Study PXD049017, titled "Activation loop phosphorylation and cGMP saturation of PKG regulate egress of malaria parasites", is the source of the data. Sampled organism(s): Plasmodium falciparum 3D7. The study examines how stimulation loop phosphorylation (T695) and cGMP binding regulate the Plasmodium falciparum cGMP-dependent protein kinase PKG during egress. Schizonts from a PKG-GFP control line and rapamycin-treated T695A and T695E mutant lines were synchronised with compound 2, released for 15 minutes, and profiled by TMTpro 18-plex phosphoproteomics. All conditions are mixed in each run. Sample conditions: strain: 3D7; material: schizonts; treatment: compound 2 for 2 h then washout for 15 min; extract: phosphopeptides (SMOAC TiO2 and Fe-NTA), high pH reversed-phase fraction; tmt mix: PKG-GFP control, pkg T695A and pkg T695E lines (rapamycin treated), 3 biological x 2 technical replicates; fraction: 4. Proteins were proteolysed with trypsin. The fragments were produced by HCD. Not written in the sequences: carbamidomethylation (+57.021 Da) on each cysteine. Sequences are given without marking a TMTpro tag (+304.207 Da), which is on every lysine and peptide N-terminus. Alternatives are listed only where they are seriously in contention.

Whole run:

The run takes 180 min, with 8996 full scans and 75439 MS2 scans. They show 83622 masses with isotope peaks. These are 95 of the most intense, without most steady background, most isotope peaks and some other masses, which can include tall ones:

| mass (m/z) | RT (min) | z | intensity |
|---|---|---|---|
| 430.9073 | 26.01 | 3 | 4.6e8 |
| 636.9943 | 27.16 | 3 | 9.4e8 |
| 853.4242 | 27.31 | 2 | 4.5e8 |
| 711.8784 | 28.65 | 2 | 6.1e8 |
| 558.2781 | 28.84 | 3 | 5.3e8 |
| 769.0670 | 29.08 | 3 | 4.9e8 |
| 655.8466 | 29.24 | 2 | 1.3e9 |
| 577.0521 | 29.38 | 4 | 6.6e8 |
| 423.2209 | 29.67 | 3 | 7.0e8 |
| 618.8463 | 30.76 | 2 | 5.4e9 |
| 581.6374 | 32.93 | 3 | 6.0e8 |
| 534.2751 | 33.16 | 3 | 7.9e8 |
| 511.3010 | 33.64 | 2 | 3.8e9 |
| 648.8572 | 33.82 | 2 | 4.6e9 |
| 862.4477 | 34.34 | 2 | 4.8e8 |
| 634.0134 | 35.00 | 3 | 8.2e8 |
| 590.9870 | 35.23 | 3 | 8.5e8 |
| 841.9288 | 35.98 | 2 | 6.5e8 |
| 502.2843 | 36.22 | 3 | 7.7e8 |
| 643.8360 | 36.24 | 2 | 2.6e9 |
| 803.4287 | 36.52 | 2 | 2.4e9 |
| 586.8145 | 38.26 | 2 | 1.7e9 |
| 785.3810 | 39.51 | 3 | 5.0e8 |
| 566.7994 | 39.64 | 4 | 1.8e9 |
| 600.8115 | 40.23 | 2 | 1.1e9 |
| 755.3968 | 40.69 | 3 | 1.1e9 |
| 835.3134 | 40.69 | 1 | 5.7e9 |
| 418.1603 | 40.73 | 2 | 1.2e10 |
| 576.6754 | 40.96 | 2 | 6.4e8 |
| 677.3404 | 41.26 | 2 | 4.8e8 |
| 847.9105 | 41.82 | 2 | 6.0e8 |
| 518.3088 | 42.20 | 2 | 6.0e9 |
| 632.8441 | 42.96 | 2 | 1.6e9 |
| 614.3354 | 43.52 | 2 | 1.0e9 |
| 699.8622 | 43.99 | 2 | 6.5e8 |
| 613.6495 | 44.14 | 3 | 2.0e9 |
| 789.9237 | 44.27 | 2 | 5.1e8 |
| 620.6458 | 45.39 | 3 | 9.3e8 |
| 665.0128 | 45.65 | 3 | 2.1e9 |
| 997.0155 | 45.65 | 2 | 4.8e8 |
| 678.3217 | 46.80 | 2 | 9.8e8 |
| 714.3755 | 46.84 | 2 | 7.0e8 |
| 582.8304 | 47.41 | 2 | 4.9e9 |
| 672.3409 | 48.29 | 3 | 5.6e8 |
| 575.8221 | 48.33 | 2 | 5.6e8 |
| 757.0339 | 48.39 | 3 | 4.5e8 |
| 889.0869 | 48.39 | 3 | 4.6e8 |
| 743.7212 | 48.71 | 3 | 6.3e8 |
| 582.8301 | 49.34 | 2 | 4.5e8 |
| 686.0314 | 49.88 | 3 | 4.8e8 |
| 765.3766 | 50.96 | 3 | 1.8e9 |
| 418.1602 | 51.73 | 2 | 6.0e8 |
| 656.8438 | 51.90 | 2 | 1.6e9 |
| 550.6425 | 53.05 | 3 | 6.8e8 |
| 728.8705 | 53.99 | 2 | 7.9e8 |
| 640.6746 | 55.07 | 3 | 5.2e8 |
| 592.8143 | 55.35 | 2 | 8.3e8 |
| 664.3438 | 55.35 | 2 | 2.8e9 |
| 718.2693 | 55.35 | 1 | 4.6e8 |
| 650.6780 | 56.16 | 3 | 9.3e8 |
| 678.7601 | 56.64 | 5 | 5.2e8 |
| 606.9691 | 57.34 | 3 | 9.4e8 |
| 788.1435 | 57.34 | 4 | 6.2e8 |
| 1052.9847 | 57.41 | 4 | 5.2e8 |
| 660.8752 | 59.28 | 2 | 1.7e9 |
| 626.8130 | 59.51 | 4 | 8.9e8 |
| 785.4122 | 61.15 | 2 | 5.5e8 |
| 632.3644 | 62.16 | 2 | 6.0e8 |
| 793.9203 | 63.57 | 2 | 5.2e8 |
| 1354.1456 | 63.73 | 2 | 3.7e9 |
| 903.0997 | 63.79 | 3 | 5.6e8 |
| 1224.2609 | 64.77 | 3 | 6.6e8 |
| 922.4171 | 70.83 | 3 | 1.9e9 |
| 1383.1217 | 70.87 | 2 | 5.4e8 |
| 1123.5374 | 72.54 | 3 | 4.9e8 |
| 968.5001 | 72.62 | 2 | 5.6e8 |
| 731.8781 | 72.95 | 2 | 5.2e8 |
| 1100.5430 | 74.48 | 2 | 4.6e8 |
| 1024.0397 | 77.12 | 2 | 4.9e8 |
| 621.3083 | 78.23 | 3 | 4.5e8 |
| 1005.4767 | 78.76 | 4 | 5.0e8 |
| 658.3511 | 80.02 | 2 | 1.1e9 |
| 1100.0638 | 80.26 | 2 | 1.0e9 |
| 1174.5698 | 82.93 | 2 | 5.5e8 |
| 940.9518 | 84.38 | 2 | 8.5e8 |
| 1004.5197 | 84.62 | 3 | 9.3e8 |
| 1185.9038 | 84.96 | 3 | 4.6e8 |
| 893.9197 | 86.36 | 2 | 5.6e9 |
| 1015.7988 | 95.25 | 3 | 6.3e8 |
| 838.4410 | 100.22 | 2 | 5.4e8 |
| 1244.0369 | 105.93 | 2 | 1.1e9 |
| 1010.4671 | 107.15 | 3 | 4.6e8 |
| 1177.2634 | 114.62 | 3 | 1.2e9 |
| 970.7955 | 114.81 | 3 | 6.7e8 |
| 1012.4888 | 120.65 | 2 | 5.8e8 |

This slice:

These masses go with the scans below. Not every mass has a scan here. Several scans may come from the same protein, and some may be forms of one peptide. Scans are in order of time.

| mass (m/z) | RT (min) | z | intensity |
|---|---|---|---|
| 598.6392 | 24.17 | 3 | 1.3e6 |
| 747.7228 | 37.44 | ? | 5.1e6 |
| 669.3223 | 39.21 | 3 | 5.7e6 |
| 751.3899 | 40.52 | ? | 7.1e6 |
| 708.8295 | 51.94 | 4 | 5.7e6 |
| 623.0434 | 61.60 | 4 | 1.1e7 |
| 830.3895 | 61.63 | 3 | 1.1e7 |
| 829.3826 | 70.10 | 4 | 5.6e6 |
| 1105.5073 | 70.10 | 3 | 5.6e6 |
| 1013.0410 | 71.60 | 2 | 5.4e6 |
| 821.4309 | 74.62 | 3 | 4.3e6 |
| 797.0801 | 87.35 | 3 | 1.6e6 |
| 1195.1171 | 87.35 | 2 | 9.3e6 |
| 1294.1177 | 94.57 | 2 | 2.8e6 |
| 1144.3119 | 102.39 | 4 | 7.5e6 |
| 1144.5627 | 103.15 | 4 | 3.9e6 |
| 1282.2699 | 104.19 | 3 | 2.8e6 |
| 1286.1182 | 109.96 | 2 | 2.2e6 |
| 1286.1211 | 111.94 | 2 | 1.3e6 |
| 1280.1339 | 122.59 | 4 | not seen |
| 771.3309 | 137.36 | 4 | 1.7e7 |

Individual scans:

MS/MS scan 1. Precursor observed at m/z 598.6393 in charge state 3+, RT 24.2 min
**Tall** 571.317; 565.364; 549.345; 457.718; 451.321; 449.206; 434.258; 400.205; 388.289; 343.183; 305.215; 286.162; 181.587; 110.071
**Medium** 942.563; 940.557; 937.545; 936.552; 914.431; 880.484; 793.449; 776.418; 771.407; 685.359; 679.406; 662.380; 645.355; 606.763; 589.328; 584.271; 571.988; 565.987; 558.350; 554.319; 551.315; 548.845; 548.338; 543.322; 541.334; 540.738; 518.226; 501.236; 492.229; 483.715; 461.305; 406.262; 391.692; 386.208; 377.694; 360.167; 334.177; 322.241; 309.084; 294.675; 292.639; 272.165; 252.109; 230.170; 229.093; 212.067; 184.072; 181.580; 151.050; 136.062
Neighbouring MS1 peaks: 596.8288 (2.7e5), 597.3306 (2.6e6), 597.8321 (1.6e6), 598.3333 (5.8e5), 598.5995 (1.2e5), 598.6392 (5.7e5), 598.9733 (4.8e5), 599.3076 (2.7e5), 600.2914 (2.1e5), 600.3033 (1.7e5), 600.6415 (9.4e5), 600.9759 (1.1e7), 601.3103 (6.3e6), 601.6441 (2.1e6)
Peak identities: 110.071 -> imm(H) | 229.093 -> int NN | 252.109 -> int HN | 286.162 -> b2++ | 305.215 -> whole tag | 334.177 -> b3-H2O++ | 343.183 -> b3++ | 391.692 -> b4-NH3++ | 400.205 -> b4++ | 406.262 -> a1+ | 434.258 -> b1+ | 449.206 -> b5-NH3++ | 451.321 -> y1+ | 457.718 -> b5++ | 492.229 -> b6-H2O++ | 501.236 -> b6++ | 543.322 -> a2+ | 548.338 -> y2-NH3+ | 565.364 -> y2+ | 571.317 -> b2+ | 606.763 -> b8-NH3++ | 662.380 -> y3-NH3+ | 679.406 -> y3+ | 685.359 -> b3+ | 776.418 -> y4-NH3+ | 793.449 -> y4+ | 880.484 -> y5+ | 914.431 -> b5+
Candidate: EHNNDSNNNK (prob. 99%)
Protein: Uncharacterized protein (PF3D7_0725100, Q8IBK0)

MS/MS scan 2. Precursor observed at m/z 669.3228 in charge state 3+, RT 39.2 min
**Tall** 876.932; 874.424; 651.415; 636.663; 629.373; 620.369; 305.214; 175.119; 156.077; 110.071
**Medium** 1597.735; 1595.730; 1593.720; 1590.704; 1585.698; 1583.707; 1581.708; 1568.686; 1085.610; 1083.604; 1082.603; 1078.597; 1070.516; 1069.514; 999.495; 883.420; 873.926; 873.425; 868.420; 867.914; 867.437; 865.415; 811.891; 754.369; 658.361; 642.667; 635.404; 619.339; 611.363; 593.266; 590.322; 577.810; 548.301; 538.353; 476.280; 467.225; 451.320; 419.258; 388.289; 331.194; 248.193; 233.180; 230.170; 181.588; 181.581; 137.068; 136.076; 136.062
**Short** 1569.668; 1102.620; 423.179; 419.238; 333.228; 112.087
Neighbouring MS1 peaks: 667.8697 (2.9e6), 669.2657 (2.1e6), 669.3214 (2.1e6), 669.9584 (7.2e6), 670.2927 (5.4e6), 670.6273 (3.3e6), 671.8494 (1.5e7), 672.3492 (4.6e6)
Peak identities: 112.087 -> imm(R-NH3) | 136.076 -> imm(Y) | 175.119 -> y1+ | 305.214 -> whole tag | 419.258 -> b1+ | 467.225 -> y3+ | 476.280 -> b2+ | 577.810 -> y7-H3PO4++ | 593.266 -> y5-H3PO4+ | 636.663 -> parent-H3PO4+++ | 658.361 -> b6++ | 754.369 -> b4+ | 867.437 -> b10-H3PO4++ | 883.420 -> b5+
Candidate: NGYDEKGS(ph)YER (prob. 90%)
Protein: Uncharacterized protein (PF3D7_0505700, Q8I445)

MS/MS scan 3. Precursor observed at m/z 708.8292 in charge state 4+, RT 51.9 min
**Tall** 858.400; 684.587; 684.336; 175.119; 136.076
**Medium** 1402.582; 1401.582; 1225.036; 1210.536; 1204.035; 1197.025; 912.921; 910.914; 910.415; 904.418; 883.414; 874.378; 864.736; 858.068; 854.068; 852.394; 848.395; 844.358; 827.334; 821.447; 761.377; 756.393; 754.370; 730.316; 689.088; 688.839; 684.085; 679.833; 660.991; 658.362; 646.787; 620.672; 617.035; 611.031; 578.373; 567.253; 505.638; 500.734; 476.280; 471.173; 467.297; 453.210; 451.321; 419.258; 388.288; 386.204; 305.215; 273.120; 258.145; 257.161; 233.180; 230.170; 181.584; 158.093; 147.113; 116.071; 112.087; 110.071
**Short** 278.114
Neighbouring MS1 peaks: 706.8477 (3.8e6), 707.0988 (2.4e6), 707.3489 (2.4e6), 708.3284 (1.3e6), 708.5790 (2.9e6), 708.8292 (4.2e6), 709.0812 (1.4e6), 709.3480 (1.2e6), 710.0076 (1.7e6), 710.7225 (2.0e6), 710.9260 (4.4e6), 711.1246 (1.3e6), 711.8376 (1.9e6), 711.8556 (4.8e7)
Peak identities: 112.087 -> imm(R-NH3) | 136.076 -> imm(Y) | 158.093 -> y1-NH3+ | 175.119 -> y1+ | 273.120 -> y2-NH3+ | 305.215 -> whole tag | 419.258 -> b1+ | 453.210 -> y3+ | 476.280 -> b2+ | 500.734 -> y7++ | 567.253 -> y4+ | 646.787 -> y9++ | 658.362 -> b6++ | 684.085 -> parent-H3PO4++++ | 684.336 -> parent-H3PO4++++ M+1 | 684.587 -> parent-H3PO4++++ M+2 | 730.316 -> y5+ | 754.370 -> b4+ | 827.334 -> y6-NH3+ | 844.358 -> y6+ | 883.414 -> b5+
Candidate: NGYDEKGS(ph)YERNYNYDR at M+1 (prob. 95%)
Protein: Uncharacterized protein (PF3D7_0505700, Q8I445)

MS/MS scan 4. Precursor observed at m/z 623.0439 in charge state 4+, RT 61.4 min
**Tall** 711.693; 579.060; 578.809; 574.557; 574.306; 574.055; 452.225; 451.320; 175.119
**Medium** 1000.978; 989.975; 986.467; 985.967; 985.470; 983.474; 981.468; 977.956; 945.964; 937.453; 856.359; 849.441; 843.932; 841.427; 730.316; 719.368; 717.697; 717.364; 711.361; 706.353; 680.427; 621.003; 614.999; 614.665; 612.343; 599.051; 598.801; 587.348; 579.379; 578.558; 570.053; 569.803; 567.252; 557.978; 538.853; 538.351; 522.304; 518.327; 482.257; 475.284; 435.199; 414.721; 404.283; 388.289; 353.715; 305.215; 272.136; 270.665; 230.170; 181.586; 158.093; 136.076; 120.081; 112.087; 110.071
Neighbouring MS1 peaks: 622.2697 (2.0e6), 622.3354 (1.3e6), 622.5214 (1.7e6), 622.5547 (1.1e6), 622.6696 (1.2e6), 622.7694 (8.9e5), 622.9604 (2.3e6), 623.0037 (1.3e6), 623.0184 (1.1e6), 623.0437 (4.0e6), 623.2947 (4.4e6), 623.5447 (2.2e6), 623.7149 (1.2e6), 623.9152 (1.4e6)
Peak identities: 112.087 -> imm(R-NH3) | 120.081 -> imm(F) | 136.076 -> imm(Y) | 158.093 -> y1-NH3+ | 175.119 -> y1+ | 272.136 -> y2-NH3+ | 305.215 -> whole tag | 404.283 -> b1+ | 435.199 -> y3-NH3+ | 452.225 -> y3+ | 518.327 -> b2+ | 567.252 -> y4+ | 587.348 -> b3-H3PO4+ | 730.316 -> y5+ | 849.441 -> b5-H3PO4+ | 856.359 -> y7-H3PO4+
Candidate: VNS(ph)FDRKGS(ph)YDYNR (prob. 98%)
Protein: Uncharacterized protein (PF3D7_0505700, Q8I445)

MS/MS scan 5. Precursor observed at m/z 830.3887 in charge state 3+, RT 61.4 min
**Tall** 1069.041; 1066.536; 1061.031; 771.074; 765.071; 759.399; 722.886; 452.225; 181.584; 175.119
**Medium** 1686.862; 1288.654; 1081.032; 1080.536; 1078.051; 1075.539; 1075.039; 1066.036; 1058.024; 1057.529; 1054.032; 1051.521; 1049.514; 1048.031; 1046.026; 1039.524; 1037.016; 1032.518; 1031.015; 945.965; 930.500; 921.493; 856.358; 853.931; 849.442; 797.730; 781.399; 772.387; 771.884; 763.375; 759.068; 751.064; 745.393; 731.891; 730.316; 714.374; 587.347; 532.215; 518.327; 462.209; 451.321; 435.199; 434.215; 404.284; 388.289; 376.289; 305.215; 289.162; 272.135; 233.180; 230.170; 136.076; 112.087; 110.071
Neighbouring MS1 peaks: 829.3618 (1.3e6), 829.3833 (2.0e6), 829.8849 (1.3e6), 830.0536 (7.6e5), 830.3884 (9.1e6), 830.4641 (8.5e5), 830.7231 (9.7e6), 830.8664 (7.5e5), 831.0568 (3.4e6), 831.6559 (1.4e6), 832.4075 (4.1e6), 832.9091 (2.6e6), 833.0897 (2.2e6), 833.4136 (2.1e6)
The same neutral mass as scan 4, at another charge and at about the same time. The peaks in common include scan 4's b1+, b2+, y1+, y3+ and y5+.
Peak identities: 112.087 -> imm(R-NH3) | 136.076 -> imm(Y) | 175.119 -> y1+ | 272.135 -> y2-NH3+ | 289.162 -> y2+ | 305.215 -> whole tag | 376.289 -> a1+ | 404.284 -> b1+ | 434.215 -> y3-H2O+ | 435.199 -> y3-NH3+ | 452.225 -> y3+ | 518.327 -> b2+ | 587.347 -> b3-H3PO4+ | 722.886 -> y9-H3PO4++ | 730.316 -> y5+ | 797.730 -> parent-H3PO4+++ | 849.442 -> b5-H3PO4+ | 853.931 -> y11-H3PO4++ | 856.358 -> y7-H3PO4+ | 1288.654 -> y8-H3PO4+
Candidate: VNS(ph)FDRKGS(ph)YDYNR (prob. 99%)
Protein: Uncharacterized protein (PF3D7_0505700, Q8I445)

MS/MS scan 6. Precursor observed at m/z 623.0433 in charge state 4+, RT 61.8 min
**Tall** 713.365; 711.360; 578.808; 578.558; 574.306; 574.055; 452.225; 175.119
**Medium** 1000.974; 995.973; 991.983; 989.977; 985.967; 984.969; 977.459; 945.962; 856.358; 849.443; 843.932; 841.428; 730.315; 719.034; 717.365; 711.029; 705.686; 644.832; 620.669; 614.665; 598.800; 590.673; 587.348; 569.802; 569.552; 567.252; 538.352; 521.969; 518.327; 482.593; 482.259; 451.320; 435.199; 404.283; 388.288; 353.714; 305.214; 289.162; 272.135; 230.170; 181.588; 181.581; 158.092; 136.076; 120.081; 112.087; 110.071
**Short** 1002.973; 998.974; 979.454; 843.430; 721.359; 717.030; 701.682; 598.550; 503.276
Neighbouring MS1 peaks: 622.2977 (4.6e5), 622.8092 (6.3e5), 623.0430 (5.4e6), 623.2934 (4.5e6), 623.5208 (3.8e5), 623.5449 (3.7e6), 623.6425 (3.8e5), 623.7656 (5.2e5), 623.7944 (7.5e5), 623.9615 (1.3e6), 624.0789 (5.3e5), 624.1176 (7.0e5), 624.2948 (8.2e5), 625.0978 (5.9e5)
The same neutral mass as scan 5, at another charge and at about the same time. Recurring here: that scan's b1+, b2+, y1+, y2+, y3+ and y5+.
Peak identities: 112.087 -> imm(R-NH3) | 120.081 -> imm(F) | 136.076 -> imm(Y) | 158.092 -> y1-NH3+ | 175.119 -> y1+ | 272.135 -> y2-NH3+ | 289.162 -> y2+ | 305.214 -> whole tag | 404.283 -> b1+ | 435.199 -> y3-NH3+ | 452.225 -> y3+ | 503.276 -> b6-H3PO4++ | 518.327 -> b2+ | 567.252 -> y4+ | 587.348 -> b3-H3PO4+ | 598.550 -> parent-H3PO4++++ | 598.800 -> parent-H3PO4++++ M+1 | 644.832 -> y8-H3PO4++ | 730.315 -> y5+ | 849.443 -> b5-H3PO4+ | 856.358 -> y7-H3PO4+
Candidate: VNS(ph)FDRKGS(ph)YDYNR (prob. 99%)
Protein: Uncharacterized protein (PF3D7_0505700, Q8I445)

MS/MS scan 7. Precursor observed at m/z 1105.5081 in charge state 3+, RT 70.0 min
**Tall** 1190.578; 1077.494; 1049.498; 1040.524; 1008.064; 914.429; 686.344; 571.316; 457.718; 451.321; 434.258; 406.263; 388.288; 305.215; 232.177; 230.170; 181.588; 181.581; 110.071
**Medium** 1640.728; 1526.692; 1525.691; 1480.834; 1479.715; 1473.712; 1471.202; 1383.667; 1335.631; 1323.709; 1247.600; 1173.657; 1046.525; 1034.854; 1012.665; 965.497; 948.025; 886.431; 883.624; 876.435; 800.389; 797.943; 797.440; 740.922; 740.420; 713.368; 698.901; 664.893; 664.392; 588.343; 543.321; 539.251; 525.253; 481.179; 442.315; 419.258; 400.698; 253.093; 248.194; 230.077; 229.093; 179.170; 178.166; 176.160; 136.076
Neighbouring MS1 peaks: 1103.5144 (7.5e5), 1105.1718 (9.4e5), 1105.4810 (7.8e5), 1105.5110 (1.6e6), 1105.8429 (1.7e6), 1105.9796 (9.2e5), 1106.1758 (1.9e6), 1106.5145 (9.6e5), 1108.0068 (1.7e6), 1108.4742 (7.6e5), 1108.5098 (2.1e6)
Peak identities: 110.071 -> imm(H) | 136.076 -> imm(Y) | 229.093 -> int NN | 230.077 -> int DN | 253.093 -> int HD | 305.215 -> whole tag | 400.698 -> b4++ | 406.263 -> a1+ | 434.258 -> b1+ | 442.315 -> y2++ | 451.321 -> y1+ | 457.718 -> b5++ | 481.179 -> int HDNN | 539.251 -> b6++ | 543.321 -> a2+ | 571.316 -> b2+ | 664.392 -> y6++ | 664.893 -> y6++ M+1 | 686.344 -> b3+ | 698.901 -> y7-H3PO4++ | 800.389 -> b4+ | 883.624 -> y2+ | 886.431 -> a5+ | 914.429 -> b5+ | 1012.665 -> y3+ | 1049.498 -> a6+ | 1077.494 -> b6+ | 1190.578 -> b7+ | 1247.600 -> b8+ | 1525.691 -> b10+ | 1526.692 -> b10+ M+1
Candidate: EHDNNYLGYDNT(ph)S(ph)GEEEKK (prob. 90%); EHDNNYLGY(ph)DNTS(ph)GEEEKK (prob. 5%)
The doubt is over which residue is modified.
Protein: Uncharacterized protein (PF3D7_0725100, Q8IBK0)

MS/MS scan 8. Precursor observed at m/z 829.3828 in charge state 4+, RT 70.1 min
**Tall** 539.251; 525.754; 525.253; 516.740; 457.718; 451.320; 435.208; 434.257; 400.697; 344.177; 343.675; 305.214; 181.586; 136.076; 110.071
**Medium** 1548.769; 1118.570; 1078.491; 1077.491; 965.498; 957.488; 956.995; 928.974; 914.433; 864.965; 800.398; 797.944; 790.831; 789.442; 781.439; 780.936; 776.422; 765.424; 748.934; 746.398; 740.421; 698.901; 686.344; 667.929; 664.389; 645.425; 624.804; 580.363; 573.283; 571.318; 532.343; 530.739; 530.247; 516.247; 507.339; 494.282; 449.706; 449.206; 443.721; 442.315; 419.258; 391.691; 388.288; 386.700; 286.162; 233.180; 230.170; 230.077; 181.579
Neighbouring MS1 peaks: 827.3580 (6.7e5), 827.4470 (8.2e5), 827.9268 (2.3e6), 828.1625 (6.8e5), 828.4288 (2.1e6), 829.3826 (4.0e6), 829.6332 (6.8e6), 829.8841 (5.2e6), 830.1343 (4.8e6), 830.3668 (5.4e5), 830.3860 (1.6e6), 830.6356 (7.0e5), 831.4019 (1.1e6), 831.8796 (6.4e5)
Same neutral mass as scan 7, in a different charge state and at about the same time. Recurring here: that scan's b4++, b5+, b5++, b6+, b6++, y1+, y2++ and y6++.
Peak identities: 110.071 -> imm(H) | 136.076 -> imm(Y) | 230.077 -> int DN | 286.162 -> b2++ | 305.214 -> whole tag | 343.675 -> b3++ | 391.691 -> b4-H2O++ | 400.697 -> b4++ | 434.257 -> b1+ | 442.315 -> y2++ | 449.206 -> b5-NH3++ | 449.706 -> b5-NH3++ M+1 | 451.320 -> y1+ | 457.718 -> b5++ | 530.247 -> b6-H2O++ | 530.739 -> b6-NH3++ | 539.251 -> b6++ | 571.318 -> b2+ | 664.389 -> y6++ | 686.344 -> b3+ | 698.901 -> y7-H3PO4++ | 914.433 -> b5+ | 1077.491 -> b6+ | 1078.491 -> b6+ M+1
Candidate: EHDNNYLGYDNT(ph)S(ph)GEEEKK (prob. 50%); EHDNNYLGY(ph)DNTS(ph)GEEEKK (prob. 45%)
The doubt is over which residue is modified.
Protein: Uncharacterized protein (PF3D7_0725100, Q8IBK0)

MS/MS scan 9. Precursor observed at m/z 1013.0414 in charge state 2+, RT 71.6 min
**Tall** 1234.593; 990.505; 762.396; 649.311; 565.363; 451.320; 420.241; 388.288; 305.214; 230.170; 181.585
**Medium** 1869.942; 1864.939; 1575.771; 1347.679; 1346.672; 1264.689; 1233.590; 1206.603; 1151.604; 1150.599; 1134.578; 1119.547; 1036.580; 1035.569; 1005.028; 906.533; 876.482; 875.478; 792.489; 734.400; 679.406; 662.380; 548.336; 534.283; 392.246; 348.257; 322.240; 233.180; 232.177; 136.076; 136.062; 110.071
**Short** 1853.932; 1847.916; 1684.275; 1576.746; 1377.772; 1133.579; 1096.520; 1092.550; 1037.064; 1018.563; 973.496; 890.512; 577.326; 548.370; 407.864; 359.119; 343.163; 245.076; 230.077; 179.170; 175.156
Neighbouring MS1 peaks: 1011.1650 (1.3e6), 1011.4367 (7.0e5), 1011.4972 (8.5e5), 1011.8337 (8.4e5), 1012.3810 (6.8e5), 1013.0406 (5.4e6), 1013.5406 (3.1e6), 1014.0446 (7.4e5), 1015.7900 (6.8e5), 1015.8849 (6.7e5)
Peak identities: 230.077 -> int ND | 245.076 -> int DE | 305.214 -> whole tag | 343.163 -> int NDI | 359.119 -> int DEN | 392.246 -> a1+ | 420.241 -> b1+ | 451.320 -> y1+ | 534.283 -> b2+ | 548.336 -> y2-NH3+ | 565.363 -> y2+ | 649.311 -> b3+ | 662.380 -> y3-NH3+ | 679.406 -> y3+ | 734.400 -> a4+ | 762.396 -> b4+ | 792.489 -> y4+ | 875.478 -> b5+ | 876.482 -> b5+ M+1 | 906.533 -> y5+ | 990.505 -> b6+ | 1035.569 -> y6+ | 1119.547 -> b7+ | 1133.579 -> y7-NH3+ | 1150.599 -> y7+ | 1151.604 -> y7+ M+1 | 1233.590 -> b8+ | 1346.672 -> b9+ | 1347.679 -> b9+ M+1
Candidate: DNDIIDENINNK (prob. 99%)
Protein: Uncharacterized protein (PF3D7_0505700, Q8I445)

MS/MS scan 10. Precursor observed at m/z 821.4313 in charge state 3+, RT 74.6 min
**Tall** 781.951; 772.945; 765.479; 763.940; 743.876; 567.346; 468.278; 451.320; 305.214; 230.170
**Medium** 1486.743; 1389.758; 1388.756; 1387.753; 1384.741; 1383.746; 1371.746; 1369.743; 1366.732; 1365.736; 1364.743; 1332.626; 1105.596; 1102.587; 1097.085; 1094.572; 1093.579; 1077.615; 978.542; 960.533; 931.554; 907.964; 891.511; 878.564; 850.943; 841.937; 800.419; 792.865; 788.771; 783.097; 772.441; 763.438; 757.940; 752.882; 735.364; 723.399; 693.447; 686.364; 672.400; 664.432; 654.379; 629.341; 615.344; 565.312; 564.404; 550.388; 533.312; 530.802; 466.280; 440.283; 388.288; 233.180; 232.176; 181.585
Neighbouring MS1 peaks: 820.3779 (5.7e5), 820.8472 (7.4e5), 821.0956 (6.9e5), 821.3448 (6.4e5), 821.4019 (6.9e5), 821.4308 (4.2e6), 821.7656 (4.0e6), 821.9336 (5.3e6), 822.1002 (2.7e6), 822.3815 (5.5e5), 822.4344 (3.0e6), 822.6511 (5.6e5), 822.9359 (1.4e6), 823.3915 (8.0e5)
Peak identities: 305.214 -> whole tag | 451.320 -> y1+ | 466.280 -> b5++ | 530.802 -> b6++ | 550.388 -> y2+ | 565.312 -> b7-H3PO4++ | 629.341 -> b8-H3PO4++ | 664.432 -> y3+ | 672.400 -> b3-NH3+ | 686.364 -> b9-H3PO4++ | 743.876 -> b10-H3PO4++ | 765.479 -> y4+ | 788.771 -> parent-H3PO4+++ | 792.865 -> b10++ | 800.419 -> b11-H3PO4++ | 850.943 -> b12-H3PO4++ | 878.564 -> y5+ | 907.964 -> b13-H3PO4++ | 931.554 -> b5+ | 1486.743 -> b10-H3PO4+
Candidate: VREIEES(ph)QNDITNVK (prob. 99%)
Protein: Translation initiation factor eIF2B subunit epsilon (PF3D7_1213900, A0A144A0U7)

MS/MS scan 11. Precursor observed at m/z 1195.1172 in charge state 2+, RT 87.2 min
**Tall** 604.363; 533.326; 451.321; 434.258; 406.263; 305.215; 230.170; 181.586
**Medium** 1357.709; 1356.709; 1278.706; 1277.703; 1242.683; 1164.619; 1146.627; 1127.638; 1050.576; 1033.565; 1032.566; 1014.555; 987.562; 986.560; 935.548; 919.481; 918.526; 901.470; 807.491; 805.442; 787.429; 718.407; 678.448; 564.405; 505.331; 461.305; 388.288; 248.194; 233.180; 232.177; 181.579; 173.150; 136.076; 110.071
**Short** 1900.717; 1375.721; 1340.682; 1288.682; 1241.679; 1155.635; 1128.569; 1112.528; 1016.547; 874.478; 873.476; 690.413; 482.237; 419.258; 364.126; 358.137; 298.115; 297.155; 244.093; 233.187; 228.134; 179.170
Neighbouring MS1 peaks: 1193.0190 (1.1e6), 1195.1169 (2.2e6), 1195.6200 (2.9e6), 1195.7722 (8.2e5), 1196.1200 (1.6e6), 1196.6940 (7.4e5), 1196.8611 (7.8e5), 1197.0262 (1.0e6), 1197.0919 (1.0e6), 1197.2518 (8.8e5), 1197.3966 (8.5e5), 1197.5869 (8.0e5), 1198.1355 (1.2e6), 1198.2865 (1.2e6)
Peak identities: 228.134 -> int NI | 244.093 -> int DQ | 305.215 -> whole tag | 358.137 -> int NDQ | 406.263 -> a1+ | 434.258 -> b1+ | 451.321 -> y1+ | 505.331 -> a2+ | 533.326 -> b2+ | 564.405 -> y2+ | 604.363 -> b3+ | 678.448 -> y3+ | 690.413 -> a4+ | 718.407 -> b4+ | 787.429 -> b5-H3PO4+ | 807.491 -> y4+ | 901.470 -> b6-H3PO4+ | 918.526 -> y5-NH3+ | 935.548 -> y5+ | 1014.555 -> b7-H3PO4+ | 1032.566 -> y6-H2O+ | 1033.565 -> y6-H2O+ M+1 | 1050.576 -> y6+ | 1112.528 -> b7+ | 1127.638 -> b8-H3PO4+ | 1164.619 -> y7+ | 1241.679 -> b9-H3PO4+ | 1242.683 -> b9-H3PO4+ M+1 | 1277.703 -> y8+ | 1356.709 -> b10-H3PO4+ | 1357.709 -> b10-H3PO4+ M+1
Candidate: EVANS(ph)NILNDQENIK (prob. 99%)
Protein: Translation initiation factor eIF2B subunit epsilon (PF3D7_1213900, A0A144A0U7)

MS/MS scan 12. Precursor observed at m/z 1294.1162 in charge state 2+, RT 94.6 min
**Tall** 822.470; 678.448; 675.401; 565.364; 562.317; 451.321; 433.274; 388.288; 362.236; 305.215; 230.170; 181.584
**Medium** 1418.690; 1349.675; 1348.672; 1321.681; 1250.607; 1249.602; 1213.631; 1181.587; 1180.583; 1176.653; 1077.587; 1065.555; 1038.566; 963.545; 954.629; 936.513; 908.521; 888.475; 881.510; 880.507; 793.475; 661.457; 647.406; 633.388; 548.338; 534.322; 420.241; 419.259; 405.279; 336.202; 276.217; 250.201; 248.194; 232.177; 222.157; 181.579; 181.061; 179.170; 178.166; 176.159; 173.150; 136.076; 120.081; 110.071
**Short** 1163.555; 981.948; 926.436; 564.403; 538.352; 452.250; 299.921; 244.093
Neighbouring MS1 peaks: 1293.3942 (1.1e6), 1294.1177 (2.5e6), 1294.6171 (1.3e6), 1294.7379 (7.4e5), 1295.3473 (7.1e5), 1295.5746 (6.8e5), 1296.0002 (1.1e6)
Peak identities: 120.081 -> imm(F) | 244.093 -> int NE | 305.215 -> whole tag | 362.236 -> b1+ | 405.279 -> a2+ | 433.274 -> b2+ | 451.321 -> y1+ | 534.322 -> a3+ | 548.338 -> y2-NH3+ | 562.317 -> b3+ | 565.364 -> y2+ | 647.406 -> a4+ | 675.401 -> b4+ | 678.448 -> y3+ | 793.475 -> y4+ | 822.470 -> b5+ | 880.507 -> y5+ | 881.510 -> y5+ M+1 | 908.521 -> a6+ | 936.513 -> b6+ | 963.545 -> y6-CH4SO+ | 1065.555 -> b7+ | 1077.587 -> y7-CH4SO+ | 1163.555 -> b8-NH3+ | 1176.653 -> y8-CH4SO+ | 1180.583 -> b8+ | 1181.587 -> b8+ M+1 | 1249.602 -> b9-H3PO4+ | 1250.607 -> b9-H3PO4+ M+1 | 1348.672 -> b10-H3PO4+ | 1349.675 -> b10-H3PO4+ M+1
Candidate: GAELFNEDS(ph)VNM(ox)SDINK (prob. 95%)
Protein: Translation initiation factor eIF2B subunit epsilon (PF3D7_1213900, A0A144A0U7)

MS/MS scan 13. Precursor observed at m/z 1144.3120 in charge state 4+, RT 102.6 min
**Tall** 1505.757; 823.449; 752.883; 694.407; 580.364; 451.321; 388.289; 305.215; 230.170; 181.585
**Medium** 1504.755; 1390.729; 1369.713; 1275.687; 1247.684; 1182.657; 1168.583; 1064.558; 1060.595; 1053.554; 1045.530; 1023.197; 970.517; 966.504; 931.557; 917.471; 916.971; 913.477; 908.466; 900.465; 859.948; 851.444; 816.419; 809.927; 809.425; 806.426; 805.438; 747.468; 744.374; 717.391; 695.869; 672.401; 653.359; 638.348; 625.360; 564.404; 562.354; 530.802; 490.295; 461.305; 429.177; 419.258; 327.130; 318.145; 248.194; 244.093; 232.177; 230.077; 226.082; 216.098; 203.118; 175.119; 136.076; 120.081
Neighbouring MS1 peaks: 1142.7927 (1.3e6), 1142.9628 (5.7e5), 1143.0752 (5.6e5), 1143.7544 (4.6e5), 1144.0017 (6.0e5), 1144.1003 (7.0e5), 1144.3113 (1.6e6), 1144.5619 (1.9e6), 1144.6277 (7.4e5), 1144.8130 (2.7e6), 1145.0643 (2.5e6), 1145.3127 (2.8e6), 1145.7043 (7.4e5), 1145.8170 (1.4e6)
Against scan 10, this peptide measures about 2111.95 Da heavier. The peaks in common include that scan's b5+, b6++ and y1+.
Peak identities: 120.081 -> imm(F) | 216.098 -> int SQ | 230.077 -> int ND | 244.093 -> int QD | 305.215 -> whole tag | 451.321 -> y1+ | 530.802 -> b6++ | 562.354 -> y2-H2O+ | 580.364 -> y2+ | 638.348 -> b8++ | 672.401 -> b3-NH3+ | 694.407 -> y3+ | 744.374 -> b10-NH3++ | 747.468 -> int TNVK | 752.883 -> b10++ | 805.438 -> y4-H2O+ | 806.426 -> y4-NH3+ | 809.425 -> b11++ | 809.927 -> b11++ M+1 | 823.449 -> y4+ | 851.444 -> b12-NH3++ | 859.948 -> b12++ | 908.466 -> b13-NH3++ | 916.971 -> b13++ | 917.471 -> b13++ M+1 | 931.557 -> b5+ | 966.504 -> b14++ | 970.517 -> y5+ | 1053.554 -> y6-H3PO4+ | 1060.595 -> b6+ | 1168.583 -> y7-H3PO4+ | 1182.657 -> b15++ | 1275.687 -> b8+ | 1504.755 -> b10+ | 1505.757 -> b10+ M+1
Candidate: VREIEESQNDITNVKEEDTIDNQDT(ph)FENEK (prob. 95%)
Protein: Translation initiation factor eIF2B subunit epsilon (PF3D7_1213900, A0A144A0U7)

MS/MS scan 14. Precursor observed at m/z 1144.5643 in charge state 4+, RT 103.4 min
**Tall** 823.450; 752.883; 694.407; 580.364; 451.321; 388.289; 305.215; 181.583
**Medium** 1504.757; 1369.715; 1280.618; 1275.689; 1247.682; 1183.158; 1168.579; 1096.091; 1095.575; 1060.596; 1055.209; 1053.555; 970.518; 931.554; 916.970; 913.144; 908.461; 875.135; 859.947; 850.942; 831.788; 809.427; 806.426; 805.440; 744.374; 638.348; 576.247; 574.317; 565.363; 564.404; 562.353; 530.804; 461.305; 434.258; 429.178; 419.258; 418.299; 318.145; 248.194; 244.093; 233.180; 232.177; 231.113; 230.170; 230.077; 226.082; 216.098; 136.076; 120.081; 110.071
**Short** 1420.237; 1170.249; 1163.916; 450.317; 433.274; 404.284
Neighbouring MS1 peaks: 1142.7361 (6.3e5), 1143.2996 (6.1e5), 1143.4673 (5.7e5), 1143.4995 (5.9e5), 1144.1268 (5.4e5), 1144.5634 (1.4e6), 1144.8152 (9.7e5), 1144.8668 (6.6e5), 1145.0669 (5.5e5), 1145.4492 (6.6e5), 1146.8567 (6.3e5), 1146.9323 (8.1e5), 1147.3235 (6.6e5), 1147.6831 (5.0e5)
Peak identities: 120.081 -> imm(F) | 216.098 -> int SQ | 230.077 -> int ND | 244.093 -> int QD | 305.215 -> whole tag | 404.284 -> b1+ | 451.321 -> y1+ | 530.804 -> b6++ | 562.353 -> y2-H2O+ | 574.317 -> b7++ | 580.364 -> y2+ | 638.348 -> b8++ | 694.407 -> y3+ | 744.374 -> b10-NH3++ | 752.883 -> b10++ | 805.440 -> y4-H2O+ | 806.426 -> y4-NH3+ | 809.427 -> b11++ | 823.450 -> y4+ | 831.788 -> b16+++ | 850.942 -> b12-H2O++ | 859.947 -> b12++ | 908.461 -> b13-NH3++ | 913.144 -> b18+++ | 916.970 -> b13++ | 931.554 -> b5+ | 970.518 -> y5+ | 1053.555 -> y6-H3PO4+ | 1060.596 -> b6+ | 1168.579 -> y7-H3PO4+ | 1275.689 -> b8+ | 1504.757 -> b10+
Candidate: VREIEESQNDITNVKEEDTIDNQDT(ph)FENEK at M+1 (prob. 70%); VREIEESQNDITN(deam)VKEEDTIDNQDT(ph)FENEK (prob. 10%); VREIEESQNDITNVKEEDT(ph)IDNQDTFENEK at M+1 (prob. 10%)
Protein: Translation initiation factor eIF2B subunit epsilon (PF3D7_1213900, A0A144A0U7)

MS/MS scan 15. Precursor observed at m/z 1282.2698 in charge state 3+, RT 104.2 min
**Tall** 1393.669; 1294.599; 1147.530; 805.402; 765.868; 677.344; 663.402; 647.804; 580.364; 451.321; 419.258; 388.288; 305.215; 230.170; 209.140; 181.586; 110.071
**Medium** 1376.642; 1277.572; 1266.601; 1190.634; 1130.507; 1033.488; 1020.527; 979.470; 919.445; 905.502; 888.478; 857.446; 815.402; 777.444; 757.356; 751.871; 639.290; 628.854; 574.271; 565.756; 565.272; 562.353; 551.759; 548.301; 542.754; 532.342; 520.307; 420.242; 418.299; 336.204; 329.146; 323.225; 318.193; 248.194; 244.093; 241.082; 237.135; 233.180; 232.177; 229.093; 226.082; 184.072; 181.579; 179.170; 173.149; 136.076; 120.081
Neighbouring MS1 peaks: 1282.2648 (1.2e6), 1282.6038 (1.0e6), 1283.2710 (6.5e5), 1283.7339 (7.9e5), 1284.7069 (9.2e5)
Peak identities: 110.071 -> imm(H) | 120.081 -> imm(F) | 209.140 -> int VH-CO | 226.082 -> int EN-H2O | 229.093 -> int NN | 237.135 -> int VH | 244.093 -> int EN | 305.215 -> whole tag | 329.146 -> int VND | 336.204 -> int VHV | 419.258 -> b1+ | 451.321 -> y1+ | 520.307 -> a2+ | 548.301 -> b2+ | 562.353 -> y2-H2O+ | 580.364 -> y2+ | 663.402 -> y3-H3PO4+ | 677.344 -> b3+ | 757.356 -> b10-NH3++ | 765.868 -> b10++ | 777.444 -> y4-H3PO4+ | 805.402 -> b4+ | 815.402 -> b11++ | 905.502 -> y5-H3PO4+ | 919.445 -> b5+ | 979.470 -> b14++ | 1020.527 -> y6-H3PO4+ | 1033.488 -> b6+ | 1130.507 -> b7-NH3+ | 1147.530 -> b7+ | 1190.634 -> y8-H3PO4+ | 1266.601 -> a8+ | 1277.572 -> b8-NH3+ | 1294.599 -> b8+ | 1376.642 -> b9-NH3+ | 1393.669 -> b9+
Candidate: NEEQNNNFVHVVNDIENNEGIDQNT(ph)EK (prob. 99%)
Protein: Translation initiation factor eIF2B subunit epsilon (PF3D7_1213900, A0A144A0U7)

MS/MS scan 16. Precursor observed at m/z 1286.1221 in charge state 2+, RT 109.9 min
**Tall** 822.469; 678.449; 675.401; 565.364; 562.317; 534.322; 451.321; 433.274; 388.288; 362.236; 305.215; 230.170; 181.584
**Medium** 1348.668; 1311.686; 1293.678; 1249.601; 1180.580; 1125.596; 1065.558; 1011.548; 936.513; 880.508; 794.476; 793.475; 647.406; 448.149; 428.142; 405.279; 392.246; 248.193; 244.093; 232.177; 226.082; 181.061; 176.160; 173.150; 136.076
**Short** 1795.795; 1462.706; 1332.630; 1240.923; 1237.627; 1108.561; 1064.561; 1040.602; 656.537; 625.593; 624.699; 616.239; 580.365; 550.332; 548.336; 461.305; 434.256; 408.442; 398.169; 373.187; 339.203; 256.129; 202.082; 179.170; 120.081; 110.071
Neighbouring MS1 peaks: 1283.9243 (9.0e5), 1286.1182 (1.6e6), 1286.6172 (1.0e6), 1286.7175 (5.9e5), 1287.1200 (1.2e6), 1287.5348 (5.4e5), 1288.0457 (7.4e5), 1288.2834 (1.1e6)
Relative to scan 12, this peptide measures about 15.99 Da lighter. Recurring here: that scan's b6+, b7+, b8+, y1+, y2+, y3+, y4+ and y5+.
Peak identities: 120.081 -> imm(F) | 226.082 -> int NE-H2O | 244.093 -> int NE | 305.215 -> whole tag | 362.236 -> b1+ | 405.279 -> a2+ | 433.274 -> b2+ | 448.149 -> int NMSD | 451.321 -> y1+ | 534.322 -> a3+ | 548.336 -> y2-NH3+ | 562.317 -> b3+ | 565.364 -> y2+ | 647.406 -> a4+ | 675.401 -> b4+ | 678.449 -> y3+ | 793.475 -> y4+ | 794.476 -> a5+ | 822.469 -> b5+ | 880.508 -> y5+ | 936.513 -> b6+ | 1011.548 -> y6+ | 1065.558 -> b7+ | 1108.561 -> y7-NH3+ | 1125.596 -> y7+ | 1180.580 -> b8+ | 1249.601 -> b9-H3PO4+ | 1293.678 -> y9-H3PO4+ | 1348.668 -> b10-H3PO4+ | 1462.706 -> b11-H3PO4+
Candidate: GAELFNEDS(ph)VNMSDINK (prob. 99%)
Protein: Translation initiation factor eIF2B subunit epsilon (PF3D7_1213900, A0A144A0U7)

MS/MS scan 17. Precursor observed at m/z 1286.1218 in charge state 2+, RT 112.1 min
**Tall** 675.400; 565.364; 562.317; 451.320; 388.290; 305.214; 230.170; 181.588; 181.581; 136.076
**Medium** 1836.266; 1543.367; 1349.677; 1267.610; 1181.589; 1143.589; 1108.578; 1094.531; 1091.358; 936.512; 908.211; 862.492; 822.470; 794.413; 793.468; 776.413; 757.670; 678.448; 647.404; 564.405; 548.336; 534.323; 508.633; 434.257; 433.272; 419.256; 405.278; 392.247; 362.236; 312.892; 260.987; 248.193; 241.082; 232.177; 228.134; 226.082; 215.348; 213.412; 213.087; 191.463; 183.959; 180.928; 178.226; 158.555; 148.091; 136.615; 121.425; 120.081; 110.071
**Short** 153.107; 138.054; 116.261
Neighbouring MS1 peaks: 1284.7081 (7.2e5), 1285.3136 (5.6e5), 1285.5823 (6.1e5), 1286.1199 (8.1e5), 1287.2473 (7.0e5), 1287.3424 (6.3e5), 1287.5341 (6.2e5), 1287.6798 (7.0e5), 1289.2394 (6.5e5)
The same precursor as scan 16, but 2 min later. A modification may sit on another residue here, which would move the fragments between the two sites. Shared peaks include scan 16's b3+, b4+, b5+, b6+, y1+, y2+, y3+ and y4+.
Peak identities: 120.081 -> imm(F) | 305.214 -> whole tag | 362.236 -> b1+ | 405.278 -> a2+ | 433.272 -> b2+ | 451.320 -> y1+ | 534.323 -> a3+ | 548.336 -> y2-NH3+ | 562.317 -> b3+ | 565.364 -> y2+ | 647.404 -> a4+ | 675.400 -> b4+ | 678.448 -> y3+ | 793.468 -> y4+ | 822.470 -> b5+ | 862.492 -> y5-H3PO4+ | 936.512 -> b6+ | 1267.610 -> b9+
Candidate: GAELFNEDSVNMS(ph)DINK (prob. 90%); GAELFNEDS(ph)VNMSDINK (prob. 5%)
The doubt is over which residue is modified.
Protein: Translation initiation factor eIF2B subunit epsilon (PF3D7_1213900, A0A144A0U7)

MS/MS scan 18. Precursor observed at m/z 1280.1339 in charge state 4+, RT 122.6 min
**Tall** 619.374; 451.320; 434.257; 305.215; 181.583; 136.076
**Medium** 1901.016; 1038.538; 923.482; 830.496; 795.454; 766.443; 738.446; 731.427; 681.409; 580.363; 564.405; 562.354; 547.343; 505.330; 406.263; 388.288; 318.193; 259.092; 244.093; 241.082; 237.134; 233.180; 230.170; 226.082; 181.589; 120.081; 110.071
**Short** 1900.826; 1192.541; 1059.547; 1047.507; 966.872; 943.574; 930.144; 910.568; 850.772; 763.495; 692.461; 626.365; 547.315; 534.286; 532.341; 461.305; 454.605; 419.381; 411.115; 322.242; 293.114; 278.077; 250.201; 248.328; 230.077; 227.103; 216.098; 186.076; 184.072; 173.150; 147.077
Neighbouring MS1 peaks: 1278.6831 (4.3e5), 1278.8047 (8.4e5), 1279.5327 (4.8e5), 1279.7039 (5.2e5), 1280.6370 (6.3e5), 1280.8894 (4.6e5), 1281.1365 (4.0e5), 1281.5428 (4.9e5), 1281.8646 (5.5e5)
Peak identities: 110.071 -> imm(H) | 120.081 -> imm(F) | 305.215 -> whole tag | 406.263 -> a1+ | 434.257 -> b1+ | 451.320 -> y1+ | 547.343 -> b2+ | 562.354 -> y2-H2O+ | 580.363 -> y2+ | 681.409 -> y3+ | 731.427 -> b4+ | 795.454 -> y4+ | 830.496 -> b5+ | 943.574 -> b6+ | 1038.538 -> y6+
Candidate: ELPSVLS(ph)DKNEEQNNNFVHVVNDIENNEGIDQNTEK (prob. 90%)
Protein: Translation initiation factor eIF2B subunit epsilon (PF3D7_1213900, A0A144A0U7)

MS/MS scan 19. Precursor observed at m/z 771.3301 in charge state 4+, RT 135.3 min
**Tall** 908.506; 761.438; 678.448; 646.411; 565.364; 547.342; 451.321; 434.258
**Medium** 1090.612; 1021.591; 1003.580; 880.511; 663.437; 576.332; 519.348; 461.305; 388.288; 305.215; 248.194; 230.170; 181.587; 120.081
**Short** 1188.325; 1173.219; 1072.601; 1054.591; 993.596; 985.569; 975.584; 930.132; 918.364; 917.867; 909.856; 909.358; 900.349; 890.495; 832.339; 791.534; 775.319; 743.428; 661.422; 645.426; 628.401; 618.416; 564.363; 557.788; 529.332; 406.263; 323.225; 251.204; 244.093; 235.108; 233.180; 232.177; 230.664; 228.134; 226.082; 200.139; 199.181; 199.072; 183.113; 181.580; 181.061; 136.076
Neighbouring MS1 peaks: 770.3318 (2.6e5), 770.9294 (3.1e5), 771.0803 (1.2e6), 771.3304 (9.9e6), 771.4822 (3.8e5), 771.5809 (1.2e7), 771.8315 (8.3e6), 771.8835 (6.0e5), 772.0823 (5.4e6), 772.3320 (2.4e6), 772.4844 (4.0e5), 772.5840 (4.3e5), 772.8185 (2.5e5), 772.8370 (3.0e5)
Peak identities: none made
Candidate: unidentified

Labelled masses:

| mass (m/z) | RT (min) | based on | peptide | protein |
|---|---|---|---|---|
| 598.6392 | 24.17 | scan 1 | EHNNDSNNNK | Uncharacterized protein (Q8IBK0) |
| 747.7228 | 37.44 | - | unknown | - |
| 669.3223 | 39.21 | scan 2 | NGYDEKGS(ph)YER | Uncharacterized protein (Q8I445) |
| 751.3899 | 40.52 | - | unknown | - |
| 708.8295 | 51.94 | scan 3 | NGYDEKGS(ph)YERNYNYDR at M+1 | Uncharacterized protein (Q8I445) |
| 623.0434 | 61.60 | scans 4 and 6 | VNS(ph)FDRKGS(ph)YDYNR | Uncharacterized protein (Q8I445) |
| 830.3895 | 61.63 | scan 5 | VNS(ph)FDRKGS(ph)YDYNR | Uncharacterized protein (Q8I445) |
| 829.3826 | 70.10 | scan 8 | EHDNNYLGYDNT(ph)S(ph)GEEEKK (site uncertain) | Uncharacterized protein (Q8IBK0) |
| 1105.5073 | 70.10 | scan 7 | EHDNNYLGYDNT(ph)S(ph)GEEEKK (site uncertain) | Uncharacterized protein (Q8IBK0) |
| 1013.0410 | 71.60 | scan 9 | DNDIIDENINNK | Uncharacterized protein (Q8I445) |
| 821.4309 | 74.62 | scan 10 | VREIEES(ph)QNDITNVK | Translation initiation factor eIF2B subunit epsilon (A0A144A0U7) |
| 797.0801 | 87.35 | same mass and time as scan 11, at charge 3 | EVANS(ph)NILNDQENIK | Translation initiation factor eIF2B subunit epsilon (A0A144A0U7) |
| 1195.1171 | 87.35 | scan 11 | EVANS(ph)NILNDQENIK | Translation initiation factor eIF2B subunit epsilon (A0A144A0U7) |
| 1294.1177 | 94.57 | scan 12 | GAELFNEDS(ph)VNM(ox)SDINK | Translation initiation factor eIF2B subunit epsilon (A0A144A0U7) |
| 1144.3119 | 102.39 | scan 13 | VREIEESQNDITNVKEEDTIDNQDT(ph)FENEK | Translation initiation factor eIF2B subunit epsilon (A0A144A0U7) |
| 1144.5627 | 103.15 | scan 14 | VREIEESQNDITNVKEEDTIDNQDT(ph)FENEK at M+1 (modification uncertain) | Translation initiation factor eIF2B subunit epsilon (A0A144A0U7) |
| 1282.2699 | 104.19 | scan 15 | NEEQNNNFVHVVNDIENNEGIDQNT(ph)EK | Translation initiation factor eIF2B subunit epsilon (A0A144A0U7) |
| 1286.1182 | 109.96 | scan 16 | GAELFNEDS(ph)VNMSDINK | Translation initiation factor eIF2B subunit epsilon (A0A144A0U7) |
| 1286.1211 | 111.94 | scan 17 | GAELFNEDSVNMS(ph)DINK (site uncertain) | Translation initiation factor eIF2B subunit epsilon (A0A144A0U7) |
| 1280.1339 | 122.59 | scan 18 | ELPSVLS(ph)DKNEEQNNNFVHVVNDIENNEGIDQNTEK | Translation initiation factor eIF2B subunit epsilon (A0A144A0U7) |
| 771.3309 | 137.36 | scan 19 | unknown | - |

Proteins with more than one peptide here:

- Scans 1, 7 and 8: 2 peptides of Uncharacterized protein (PF3D7_0725100, Q8IBK0). These scans cover residues 560-569 and 1246-1264 of its 1576 residues.
- Scans 2, 3, 4, 5, 6 and 9: 4 peptides of Uncharacterized protein (PF3D7_0505700, Q8I445). These scans cover residues 81-92 and 744-774 of its 924 residues.
- Scans 10, 11, 12, 13, 14, 15, 16, 17 and 18: 6 peptides of Translation initiation factor eIF2B subunit epsilon (PF3D7_1213900, A0A144A0U7). These scans cover residues 665-694, 725-739, 788-823 and 945-961 of its 1137 residues.